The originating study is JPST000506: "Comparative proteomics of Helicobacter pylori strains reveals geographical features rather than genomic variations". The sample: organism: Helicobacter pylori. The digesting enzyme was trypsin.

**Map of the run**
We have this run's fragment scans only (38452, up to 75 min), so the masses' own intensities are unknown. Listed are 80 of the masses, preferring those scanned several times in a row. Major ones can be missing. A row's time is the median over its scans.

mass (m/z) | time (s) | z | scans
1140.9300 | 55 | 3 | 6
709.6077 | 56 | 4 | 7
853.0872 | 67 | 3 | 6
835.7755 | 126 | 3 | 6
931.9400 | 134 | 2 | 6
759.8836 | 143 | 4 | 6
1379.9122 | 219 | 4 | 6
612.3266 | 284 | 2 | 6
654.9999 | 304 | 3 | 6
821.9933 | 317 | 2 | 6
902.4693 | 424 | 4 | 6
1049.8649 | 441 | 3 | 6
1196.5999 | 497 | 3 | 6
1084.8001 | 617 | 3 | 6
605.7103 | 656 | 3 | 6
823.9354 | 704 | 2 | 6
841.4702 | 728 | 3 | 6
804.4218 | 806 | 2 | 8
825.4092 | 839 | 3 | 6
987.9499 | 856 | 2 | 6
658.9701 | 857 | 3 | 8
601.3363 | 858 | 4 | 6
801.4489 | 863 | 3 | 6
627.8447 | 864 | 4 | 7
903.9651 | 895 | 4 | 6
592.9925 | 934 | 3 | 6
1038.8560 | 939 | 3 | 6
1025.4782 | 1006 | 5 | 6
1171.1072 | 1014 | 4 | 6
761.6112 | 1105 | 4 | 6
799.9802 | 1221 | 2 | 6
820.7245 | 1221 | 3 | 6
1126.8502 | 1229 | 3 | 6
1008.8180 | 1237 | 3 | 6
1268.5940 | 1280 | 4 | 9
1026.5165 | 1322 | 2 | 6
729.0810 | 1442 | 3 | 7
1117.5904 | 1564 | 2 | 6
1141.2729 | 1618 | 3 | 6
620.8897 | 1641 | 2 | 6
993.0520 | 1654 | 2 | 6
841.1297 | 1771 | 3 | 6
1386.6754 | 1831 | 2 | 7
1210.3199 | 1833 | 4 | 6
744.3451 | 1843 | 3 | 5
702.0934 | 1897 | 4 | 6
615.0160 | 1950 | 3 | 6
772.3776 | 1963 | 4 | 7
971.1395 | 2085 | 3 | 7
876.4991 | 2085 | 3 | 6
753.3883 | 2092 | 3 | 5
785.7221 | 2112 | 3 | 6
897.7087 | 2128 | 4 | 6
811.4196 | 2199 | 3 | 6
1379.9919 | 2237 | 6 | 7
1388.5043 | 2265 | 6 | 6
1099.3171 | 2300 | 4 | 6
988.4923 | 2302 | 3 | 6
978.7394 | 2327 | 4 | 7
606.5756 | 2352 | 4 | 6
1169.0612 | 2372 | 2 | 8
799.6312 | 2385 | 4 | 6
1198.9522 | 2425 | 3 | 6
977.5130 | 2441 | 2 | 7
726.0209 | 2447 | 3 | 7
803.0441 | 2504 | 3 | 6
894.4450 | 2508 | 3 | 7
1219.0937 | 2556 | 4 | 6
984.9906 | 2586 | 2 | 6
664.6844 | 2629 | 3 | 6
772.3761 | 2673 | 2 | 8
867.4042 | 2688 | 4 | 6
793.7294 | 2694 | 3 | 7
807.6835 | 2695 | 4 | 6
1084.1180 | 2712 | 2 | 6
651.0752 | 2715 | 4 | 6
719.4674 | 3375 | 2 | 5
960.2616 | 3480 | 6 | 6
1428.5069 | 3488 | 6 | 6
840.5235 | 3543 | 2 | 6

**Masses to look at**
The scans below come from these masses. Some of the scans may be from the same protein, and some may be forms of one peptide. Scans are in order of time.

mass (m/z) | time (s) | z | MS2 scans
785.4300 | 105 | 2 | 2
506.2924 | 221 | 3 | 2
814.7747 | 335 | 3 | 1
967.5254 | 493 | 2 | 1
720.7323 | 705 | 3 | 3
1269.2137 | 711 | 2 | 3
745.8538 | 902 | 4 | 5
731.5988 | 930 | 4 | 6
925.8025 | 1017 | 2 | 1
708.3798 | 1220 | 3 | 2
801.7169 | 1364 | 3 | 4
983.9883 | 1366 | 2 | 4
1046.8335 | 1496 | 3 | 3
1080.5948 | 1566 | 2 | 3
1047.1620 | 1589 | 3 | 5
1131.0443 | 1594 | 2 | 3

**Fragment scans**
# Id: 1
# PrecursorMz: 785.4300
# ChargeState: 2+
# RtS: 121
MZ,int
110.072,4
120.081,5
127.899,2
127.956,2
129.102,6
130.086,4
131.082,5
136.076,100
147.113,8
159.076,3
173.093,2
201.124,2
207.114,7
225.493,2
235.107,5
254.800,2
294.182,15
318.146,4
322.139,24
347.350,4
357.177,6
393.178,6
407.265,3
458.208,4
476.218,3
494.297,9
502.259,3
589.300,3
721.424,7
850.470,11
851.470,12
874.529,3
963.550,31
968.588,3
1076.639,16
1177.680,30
Peptide call: SAYATLLENISLFK
Confidence: secure, 99%
Alternative assignments: -
Protein: 16S rRNA (Guanine(966)-N(2))-methyltransferase RsmD (B0X41_06020, A0AB36KCH6)
Fragment annotation: 136.08: Imm-Y, 963.55: y8, 1177.68: y10, 322.14: b3, 1076.64: y9, 294.18: y2, 850.47: y7, 494.30: y4, 147.11: y1, 207.11: int(AY-CO), 721.42: y6, 129.10: y1-H2O, 393.18: b4, 357.18: int(LEN), 120.08: Imm-F, 131.08: a2, 235.11: int(AY), 130.09: y1-NH3, 407.27: y3, 159.08: b2, 589.30: b6-H2O, 476.22: b5-H2O, 201.12: int(IS), 173.09: int(AT)

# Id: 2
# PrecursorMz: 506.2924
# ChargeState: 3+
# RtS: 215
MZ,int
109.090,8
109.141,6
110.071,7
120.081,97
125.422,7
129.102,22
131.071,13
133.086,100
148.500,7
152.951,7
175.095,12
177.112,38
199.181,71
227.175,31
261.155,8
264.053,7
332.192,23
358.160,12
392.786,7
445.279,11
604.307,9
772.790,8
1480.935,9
Peptide call: LILIDEFEVLANK
Confidence: probable, 90%
Alternative assignments: -
Protein: Potassium transporter TrkA (F7218_00895, A0A7K1NZ18)
Fragment annotation: 120.08: Imm-F, 199.18: a2, 227.18: b2, 332.19: y3, 129.10: y1-H2O, 358.16: int(IDE), 445.28: y4, 261.16: y2

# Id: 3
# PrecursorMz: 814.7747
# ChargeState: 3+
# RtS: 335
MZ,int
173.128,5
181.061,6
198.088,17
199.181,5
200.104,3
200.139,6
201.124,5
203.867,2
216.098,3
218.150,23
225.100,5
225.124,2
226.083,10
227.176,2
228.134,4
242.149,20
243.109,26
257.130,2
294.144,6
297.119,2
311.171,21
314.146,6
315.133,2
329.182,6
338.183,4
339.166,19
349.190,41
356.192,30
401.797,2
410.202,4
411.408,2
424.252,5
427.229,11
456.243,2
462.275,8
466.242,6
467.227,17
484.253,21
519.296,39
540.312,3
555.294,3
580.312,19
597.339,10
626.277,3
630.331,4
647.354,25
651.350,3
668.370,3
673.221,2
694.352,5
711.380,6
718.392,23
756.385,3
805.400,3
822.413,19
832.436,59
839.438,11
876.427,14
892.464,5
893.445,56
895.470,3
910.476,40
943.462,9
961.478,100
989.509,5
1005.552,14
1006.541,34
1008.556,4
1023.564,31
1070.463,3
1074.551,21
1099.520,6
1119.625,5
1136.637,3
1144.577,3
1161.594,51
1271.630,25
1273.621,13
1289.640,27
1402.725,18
Peptide call: QNIQLNQALIQSLENAQGLM[Oxidation]AK as its M+1 isotope
Confidence: probable, 85%
Alternative assignments: something unlisted - outside chance, 15%
Protein: Chaperone protein ClpB (clpB, P71404)
Fragment annotation: 893.45: b8-NH3, 910.48: b8, 1006.54: b9-NH3, 1023.56: b9, 356.19: b3, 243.11: b2, 218.15: y2, 311.17: int(IQS-H2O), 484.25: b4, 822.41: b7-NH3, 580.31: b5-NH3, 339.17: b3-NH3, 467.23: b4-NH3, 1005.55: b9-H2O, 839.44: b7, 427.23: int(LNQA), 226.08: b2-NH3, 597.34: b5, 466.24: b4-H2O, 314.15: int(NQA), 329.18: int(IQS), 200.14: y2-H2O, 711.38: b6, 201.12: y2-NH3, 1119.63: b10-NH3, 892.46: b8-H2O, 694.35: b6-NH3, 225.10: b2-H2O, 338.18: b3-H2O, 1136.64: b10, 315.13: int(ENA), 297.12: int(ENA-H2O)

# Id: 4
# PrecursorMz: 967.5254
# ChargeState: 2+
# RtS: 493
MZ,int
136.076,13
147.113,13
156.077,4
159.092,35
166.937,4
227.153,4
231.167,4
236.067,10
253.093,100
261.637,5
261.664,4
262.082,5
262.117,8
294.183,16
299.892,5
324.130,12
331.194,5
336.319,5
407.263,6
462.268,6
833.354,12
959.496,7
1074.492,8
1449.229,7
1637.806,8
Peptide call: no confident match

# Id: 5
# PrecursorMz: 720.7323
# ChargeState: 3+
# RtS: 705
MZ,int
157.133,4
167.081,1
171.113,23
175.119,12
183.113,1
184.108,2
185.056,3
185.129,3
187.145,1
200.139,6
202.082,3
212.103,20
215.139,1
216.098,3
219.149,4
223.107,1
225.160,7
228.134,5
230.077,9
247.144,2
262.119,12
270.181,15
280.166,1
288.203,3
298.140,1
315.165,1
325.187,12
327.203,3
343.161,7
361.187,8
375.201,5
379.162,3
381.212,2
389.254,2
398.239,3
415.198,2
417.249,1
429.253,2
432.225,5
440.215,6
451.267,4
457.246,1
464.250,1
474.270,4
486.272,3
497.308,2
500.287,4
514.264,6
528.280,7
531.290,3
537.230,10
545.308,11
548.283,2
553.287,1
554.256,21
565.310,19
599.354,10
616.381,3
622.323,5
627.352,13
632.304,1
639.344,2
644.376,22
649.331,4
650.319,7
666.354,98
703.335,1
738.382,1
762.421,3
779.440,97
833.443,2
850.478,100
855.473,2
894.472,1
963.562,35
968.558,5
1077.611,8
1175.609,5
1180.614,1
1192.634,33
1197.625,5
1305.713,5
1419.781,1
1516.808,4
Peptide call: VAVFNLPDLNNLAITNYIR
Confidence: secure, 99%
Alternative assignments: -
Protein: Cag pathogenicity island protein (cagA, Q9RF16) (or a close relative)
Fragment annotation: 850.48: y7, 666.35: y5, 779.44: y6, 963.56: y8, 171.11: b2, 644.38: b6, 554.26: int(PDLNN), 565.31: y4, 270.18: b3, 627.35: b6-NH3, 175.12: y1, 325.19: int(NLP), 262.12: int(FN), 361.19: int(VFN), 1077.61: y9, 343.16: int(DLN), 200.14: int(NL-CO), 514.26: b5-NH3, 440.22: int(NLPD), 375.20: int(FNL), 228.13: int(NL), 432.23: int(AVFN), 1197.63: b11, 1516.81: y13, 157.13: int(LA-CO), 474.27: int(VFNL), 219.15: int(VF-CO), 649.33: y5-NH3, 451.27: y3, 531.29: b5, 288.20: y2, 762.42: y6-NH3, 216.10: int(TN), 185.13: int(LA), 379.16: int(TNY), 616.38: a6, 247.14: int(VF), 389.25: a4, 548.28: y4-NH3, 417.25: b4, 215.14: int(IT), 187.15: int(IT-CO)

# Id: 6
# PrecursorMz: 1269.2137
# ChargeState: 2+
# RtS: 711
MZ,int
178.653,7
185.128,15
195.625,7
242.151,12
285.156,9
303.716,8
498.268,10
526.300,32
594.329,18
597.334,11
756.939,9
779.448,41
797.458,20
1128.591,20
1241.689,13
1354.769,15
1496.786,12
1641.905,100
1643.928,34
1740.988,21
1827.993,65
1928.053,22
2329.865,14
Peptide call: IALQNAVSVSSLLLTTEATVHEIK
Confidence: probable, 90%
Alternative assignments: -
Protein: Chaperonin GroEL (groEL, P42383)
Fragment annotation: 1641.91: y15, 1827.99: y17, 779.45: b8-H2O, 526.30: y4, 1740.99: b17, 797.46: b8, 1128.59: y10, 594.33: b6-NH3, 185.13: b2, 1354.77: y12, 1241.69: y11, 242.15: int(LQ), 285.16: int(NAV)

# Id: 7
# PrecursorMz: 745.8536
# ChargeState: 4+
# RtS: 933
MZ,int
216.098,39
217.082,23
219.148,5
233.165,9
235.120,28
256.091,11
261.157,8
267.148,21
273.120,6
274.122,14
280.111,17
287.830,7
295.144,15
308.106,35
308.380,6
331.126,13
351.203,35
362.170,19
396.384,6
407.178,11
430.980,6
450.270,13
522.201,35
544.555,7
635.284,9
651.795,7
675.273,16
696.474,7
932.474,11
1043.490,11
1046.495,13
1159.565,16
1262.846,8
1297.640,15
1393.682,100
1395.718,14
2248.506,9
Peptide call: DTGGSQFFLC[Carbamidomethyl]FVDLPHLDGEH[Carbamidomethyl]TVFGK
Confidence: outside chance, 25%
Alternative assignments: DTGGSQFFLC[Carbamidomethyl]FVDLPHLDGE[Carbamidomethyl]HTVFGK - outside chance, 5%; DTGGSQFFLC[Carbamidomethyl]FVDLPHLD[Carbamidomethyl]GEHTVFGK - outside chance, 5%; something unlisted - favoured, 65%
Protein: Peptidyl-prolyl cis-trans isomerase (ppiA, O25982), if the peptide is right
Fragment annotation (best match): 1393.68: y12, 216.10: int(TGG), 351.20: y3, 522.20: int(C[Carbamidomethyl]FVD), 217.08: b2, 362.17: int(FVD), 1159.57: y10, 675.27: b7-H2O, 450.27: y4, 1046.50: y9, 331.13: b4, 407.18: int(C[Carbamidomethyl]FV), 256.09: b3-H2O, 273.12: int(GSQ)

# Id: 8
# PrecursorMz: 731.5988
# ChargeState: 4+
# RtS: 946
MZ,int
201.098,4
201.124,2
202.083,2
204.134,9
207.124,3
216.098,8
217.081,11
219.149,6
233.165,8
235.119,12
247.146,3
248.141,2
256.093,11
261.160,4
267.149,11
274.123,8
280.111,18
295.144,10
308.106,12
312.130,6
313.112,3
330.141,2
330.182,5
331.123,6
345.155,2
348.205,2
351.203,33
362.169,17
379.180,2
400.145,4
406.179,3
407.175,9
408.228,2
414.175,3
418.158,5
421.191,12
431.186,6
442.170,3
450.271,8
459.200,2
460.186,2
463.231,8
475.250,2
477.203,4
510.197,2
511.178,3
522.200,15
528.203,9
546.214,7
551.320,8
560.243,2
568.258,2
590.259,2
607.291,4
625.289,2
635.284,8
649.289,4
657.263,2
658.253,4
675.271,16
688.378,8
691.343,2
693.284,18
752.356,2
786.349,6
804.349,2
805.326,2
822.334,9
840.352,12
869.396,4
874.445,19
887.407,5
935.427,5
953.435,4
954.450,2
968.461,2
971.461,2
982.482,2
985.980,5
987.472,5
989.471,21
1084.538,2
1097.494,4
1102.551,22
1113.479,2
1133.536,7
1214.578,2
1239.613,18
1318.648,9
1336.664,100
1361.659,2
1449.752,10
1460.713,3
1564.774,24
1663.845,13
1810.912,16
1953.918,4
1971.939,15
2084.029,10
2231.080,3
Peptide call: DTGGSQFFLC[Carbamidomethyl]FVDLPHLDGEHTVFGK
Confidence: secure, 99%
Alternative assignments: -
Protein: Peptidyl-prolyl cis-trans isomerase (ppiA, O25982)
Fragment annotation: 1336.66: y12, 351.20: y3, 1564.77: y14, 1102.55: y10, 989.47: y9, 874.45: y8, 280.11: int(C[Carbamidomethyl]F-CO), 1239.61: y11, 693.28: b7, 362.17: int(FVD), 1810.91: y16, 675.27: b7-H2O, 522.20: int(C[Carbamidomethyl]FVD), 1663.85: y15, 421.19: int(FLC[Carbamidomethyl]), 235.12: int(PH), 840.35: b8, 308.11: int(C[Carbamidomethyl]F), 267.15: int(FF-CO), 256.09: b3-H2O, 217.08: b2, 295.14: int(FF), 2084.03: y18, 1449.75: y13, 822.33: b8-H2O, 1318.65: y12-H2O, 528.20: b6-H2O, 204.13: y2, 407.18: int(C[Carbamidomethyl]FV), 450.27: y4, 274.12: int(LC[Carbamidomethyl]), 688.38: y6, 216.10: int(SQ), 233.17: int(FL-CO), 463.23: int(DLPH), 551.32: y5, 546.21: b6, 331.12: b4, 219.15: int(FV-CO), 935.43: b9-H2O, 985.98: y17++, 418.16: b5, 400.15: b5-H2O, 953.44: b9, 1953.92: y17-NH3, 261.16: int(FL), 2231.08: y19, 313.11: b4-H2O, 207.12: int(PH-CO), 247.15: int(FV), 971.46: y9-H2O, 201.12: int(TV), 408.23: int(FFL), 1084.54: y10-H2O, 348.21: int(LPH), 202.08: int(GGS), 568.26: int(FFLC[Carbamidomethyl]), 330.14: int(GGSQ)

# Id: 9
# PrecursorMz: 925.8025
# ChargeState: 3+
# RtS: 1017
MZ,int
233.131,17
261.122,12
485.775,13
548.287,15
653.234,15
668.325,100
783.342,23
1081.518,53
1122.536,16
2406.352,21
Peptide call: YTNTSKSPDKGVGATNGVSHLEANLSK
Confidence: uncertain, 60%
Alternative assignments: something unlisted - uncertain, 40%
Protein: a variant or close relative of Cag pathogenicity island protein (cagA, Q9RF16), if the peptide is right
Fragment annotation: 668.33: b13++, 1122.54: b10

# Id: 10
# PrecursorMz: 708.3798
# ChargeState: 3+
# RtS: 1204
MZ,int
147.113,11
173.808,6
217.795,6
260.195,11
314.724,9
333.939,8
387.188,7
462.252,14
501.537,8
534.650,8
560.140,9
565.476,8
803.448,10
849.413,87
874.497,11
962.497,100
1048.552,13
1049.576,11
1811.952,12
Peptide call: RYDELTALLSSAEVISDIK
Confidence: probable, 90%
Alternative assignments: -
Protein: a variant or close relative of Peptide chain release factor 1 (prfA, Q9ZMZ0)
Fragment annotation: 962.50: b8, 849.41: b7, 462.25: y4, 1048.55: y10, 874.50: y8, 147.11: y1, 260.20: y2, 803.45: y7, 387.19: int(SAEV)

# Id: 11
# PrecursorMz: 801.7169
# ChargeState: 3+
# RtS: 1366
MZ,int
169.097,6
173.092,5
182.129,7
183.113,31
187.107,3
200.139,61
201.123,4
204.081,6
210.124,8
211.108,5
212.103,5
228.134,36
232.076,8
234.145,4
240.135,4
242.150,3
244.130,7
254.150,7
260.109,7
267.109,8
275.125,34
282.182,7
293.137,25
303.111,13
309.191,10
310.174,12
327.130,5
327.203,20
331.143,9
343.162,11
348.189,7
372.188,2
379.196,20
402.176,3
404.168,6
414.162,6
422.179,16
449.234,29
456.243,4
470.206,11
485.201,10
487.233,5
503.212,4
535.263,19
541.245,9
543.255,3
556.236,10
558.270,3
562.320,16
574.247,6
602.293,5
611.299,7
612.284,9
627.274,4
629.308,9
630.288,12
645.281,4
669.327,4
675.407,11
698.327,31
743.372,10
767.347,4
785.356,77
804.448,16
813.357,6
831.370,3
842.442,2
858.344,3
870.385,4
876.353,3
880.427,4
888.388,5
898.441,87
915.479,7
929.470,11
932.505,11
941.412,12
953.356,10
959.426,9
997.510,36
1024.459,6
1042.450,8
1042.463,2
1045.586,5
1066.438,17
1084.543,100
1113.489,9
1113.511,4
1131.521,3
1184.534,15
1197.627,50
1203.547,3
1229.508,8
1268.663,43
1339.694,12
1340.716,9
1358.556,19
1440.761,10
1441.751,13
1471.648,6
Peptide call: NDDNIDHEIYELQEILTNSK
Confidence: probable, 90%
Alternative assignments: -
Protein: DUF5644 domain-containing protein (F7218_01720, A0A7K1NYY0)
Fragment annotation: 449.23: y4, 1358.56: b11, 1066.44: b9, 804.45: y7, 562.32: y5, 675.41: y6, 932.51: y8, 953.36: b8, 1229.51: b10, 915.48: y8-NH3, 348.19: y3, 1471.65: b12, 1045.59: y9, 234.15: y2
Probable co-eluting peptide: QVVC[Carbamidomethyl]AASDGATAALSVISYLEHH (3+, m/z 800.39): 228.13: b2, 293.14: y2, 327.20: b3, 422.18: y3, 487.23: b4, 535.26: y4, 558.27: b5, 629.31: b6, 698.33: y5, 785.36: y6, 831.37: b8, 888.39: b9, 898.44: y7, 959.43: b10, 997.51: y8, 1084.54: y9, 1197.63: y10, 1268.66: y11, 1339.69: y12

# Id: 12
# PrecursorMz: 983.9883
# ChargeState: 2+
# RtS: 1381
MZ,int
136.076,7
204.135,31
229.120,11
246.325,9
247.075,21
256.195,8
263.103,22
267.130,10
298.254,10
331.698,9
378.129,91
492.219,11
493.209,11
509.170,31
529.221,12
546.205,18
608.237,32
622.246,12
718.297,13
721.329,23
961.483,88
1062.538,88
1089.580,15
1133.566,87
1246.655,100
Peptide call: unidentified

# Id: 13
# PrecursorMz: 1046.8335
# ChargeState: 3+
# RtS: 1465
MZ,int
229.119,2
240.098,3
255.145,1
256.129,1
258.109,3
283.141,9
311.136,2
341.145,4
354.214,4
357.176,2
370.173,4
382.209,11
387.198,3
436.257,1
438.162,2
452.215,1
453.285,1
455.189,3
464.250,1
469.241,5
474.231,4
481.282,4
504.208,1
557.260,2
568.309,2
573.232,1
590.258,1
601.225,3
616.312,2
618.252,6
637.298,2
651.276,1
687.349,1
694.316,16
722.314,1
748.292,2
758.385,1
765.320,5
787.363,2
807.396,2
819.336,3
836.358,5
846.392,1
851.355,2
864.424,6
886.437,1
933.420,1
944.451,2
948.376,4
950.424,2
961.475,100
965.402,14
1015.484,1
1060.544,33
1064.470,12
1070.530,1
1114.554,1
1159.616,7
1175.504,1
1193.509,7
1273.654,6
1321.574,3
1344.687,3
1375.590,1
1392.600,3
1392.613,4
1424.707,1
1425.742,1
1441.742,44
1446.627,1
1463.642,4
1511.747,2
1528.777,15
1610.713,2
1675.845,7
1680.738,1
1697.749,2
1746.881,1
Peptide call: NPENYFAEVEQAAFSPANVVPGIGYSPDR
Confidence: secure, 99%
Alternative assignments: -
Protein: Catalase (katA, P77872)
Fragment annotation: 961.48: y9, 1441.74: y14, 1060.54: y10, 694.32: y6, 1528.78: y15, 965.40: b8, 1064.47: b9, 382.21: int(PANV), 283.14: int(PAN), 1675.85: y16, 1193.51: b10, 1159.62: y11, 618.25: b5, 1273.65: y12, 864.42: y8, 836.36: b7, 765.32: b6, 474.23: y4, 948.38: b8-NH3, 1463.64: b13, 370.17: y3-NH3, 341.15: b3, 601.23: b5-NH3, 1344.69: y13, 387.20: y3, 258.11: int(EQ), 455.19: b4, 1392.60: b12, 1321.57: b11, 819.34: b7-NH3, 240.10: int(EQ-H2O), 944.45: y9-NH3, 229.12: int(EV), 748.29: b6-NH3, 1697.75: b15, 1511.75: y15-NH3, 438.16: b4-NH3, 1610.71: b14, 637.30: y5, 807.40: y7, 357.18: int(VEQ), 504.21: int(PENY), 1375.59: b12-NH3, 1446.63: b13-NH3, 1424.71: y14-NH3, 590.26: a5, 722.31: int(PENYFA), 651.28: int(PENYF), 1175.50: b10-H2O, 1746.88: y17, 256.13: int(SPA)

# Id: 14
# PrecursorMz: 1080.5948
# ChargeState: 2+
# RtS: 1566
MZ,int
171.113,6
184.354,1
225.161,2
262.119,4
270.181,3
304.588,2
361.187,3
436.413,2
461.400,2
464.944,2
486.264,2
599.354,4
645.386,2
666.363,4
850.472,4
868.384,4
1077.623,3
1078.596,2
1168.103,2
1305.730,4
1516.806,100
Same neutral mass as scan 5, in a different charge state, but 14 min later. The peaks in common include that scan's b2, b3, y5, y7, y9 and y13.
Peptide call: VAVFNLPDLNNLAITNYIR
Confidence: probable, 90%
Alternative assignments: -
Protein: Cag pathogenicity island protein (cagA, Q9RF16) (or a close relative)
Fragment annotation: 1516.81: y13, 171.11: b2, 262.12: int(FN), 666.36: y5, 850.47: y7, 361.19: int(VFN), 1077.62: y9, 270.18: b3

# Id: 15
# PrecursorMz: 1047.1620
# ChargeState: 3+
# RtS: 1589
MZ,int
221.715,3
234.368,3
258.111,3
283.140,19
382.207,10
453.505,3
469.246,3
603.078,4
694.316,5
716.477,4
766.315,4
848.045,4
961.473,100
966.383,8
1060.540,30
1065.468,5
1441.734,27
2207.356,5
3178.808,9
Peptide call: NPEN[Deamidated]YFAEVEQAAFSPANVVPGIGYSPDR
Confidence: uncertain, 50%
Alternative assignments: N[Deamidated]PENYFAEVEQAAFSPANVVPGIGYSPDR - outside chance, 35%; something unlisted - outside chance, 15%
Protein: Catalase (katA, P77872)
Fragment annotation (best match): 961.47: y9, 1060.54: y10, 1441.73: y14, 283.14: int(PAN), 382.21: int(PANV), 966.38: b8, 694.32: y6, 766.32: b6

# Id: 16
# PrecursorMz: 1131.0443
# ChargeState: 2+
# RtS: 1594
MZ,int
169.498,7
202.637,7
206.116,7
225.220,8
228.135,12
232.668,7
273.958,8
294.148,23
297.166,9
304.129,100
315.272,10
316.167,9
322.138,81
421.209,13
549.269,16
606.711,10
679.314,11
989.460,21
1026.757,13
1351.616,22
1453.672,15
Peptide call: SSFVQFLTNTFSTGSYSLM[Oxidation]K
Confidence: probable, 90%
Alternative assignments: -
Protein: Cag pathogenicity island protein (cagA, Q9RF16)
Fragment annotation: 304.13: b3-H2O, 322.14: b3, 294.15: y2, 1351.62: y12, 989.46: y9, 549.27: b5, 421.21: b4, 228.14: int(VQ), 679.31: b6-NH3

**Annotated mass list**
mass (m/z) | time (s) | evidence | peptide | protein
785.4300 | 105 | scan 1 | SAYATLLENISLFK | 16S rRNA (Guanine(966)-N(2))-methyltransferase RsmD (A0AB36KCH6)
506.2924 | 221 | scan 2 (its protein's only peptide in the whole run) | LILIDEFEVLANK | Potassium transporter TrkA (A0A7K1NZ18) (rests on one peptide)
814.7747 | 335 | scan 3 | QNIQLNQALIQSLENAQGLM[Oxidation]AK as its M+1 isotope | clpB
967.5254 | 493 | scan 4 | unlabelled | -
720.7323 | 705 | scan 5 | VAVFNLPDLNNLAITNYIR | cagA (or a close relative)
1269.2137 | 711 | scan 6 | IALQNAVSVSSLLLTTEATVHEIK | groEL
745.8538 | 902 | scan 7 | DTGGSQFFLC[Carbamidomethyl]FVDLPHLDGEH[Carbamidomethyl]TVFGK (only a guess) | ppiA, if the peptide is right
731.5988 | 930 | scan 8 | DTGGSQFFLC[Carbamidomethyl]FVDLPHLDGEHTVFGK | ppiA
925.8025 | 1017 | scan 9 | YTNTSKSPDKGVGATNGVSHLEANLSK (uncertain) | a variant or close relative of cagA, if the peptide is right
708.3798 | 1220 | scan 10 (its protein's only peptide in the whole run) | RYDELTALLSSAEVISDIK | a variant or close relative of prfA (rests on one peptide)
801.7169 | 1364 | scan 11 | NDDNIDHEIYELQEILTNSK | DUF5644 domain-containing protein (A0A7K1NYY0)
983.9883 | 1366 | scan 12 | unlabelled | -
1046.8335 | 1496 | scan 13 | NPENYFAEVEQAAFSPANVVPGIGYSPDR | katA
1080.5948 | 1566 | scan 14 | VAVFNLPDLNNLAITNYIR | cagA (or a close relative)
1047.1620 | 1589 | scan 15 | NPEN[Deamidated]YFAEVEQAAFSPANVVPGIGYSPDR (site uncertain) | katA
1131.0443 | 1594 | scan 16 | SSFVQFLTNTFSTGSYSLM[Oxidation]K | cagA

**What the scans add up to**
- Scans 5, 14 and 16: 2 peptides of Cag pathogenicity island protein (cagA, Q9RF16). These scans cover residues 536-554 and 1135-1154 of its 1173 residues. 1 of the peptides could also come from a close relative. Scan 9 may belong here too.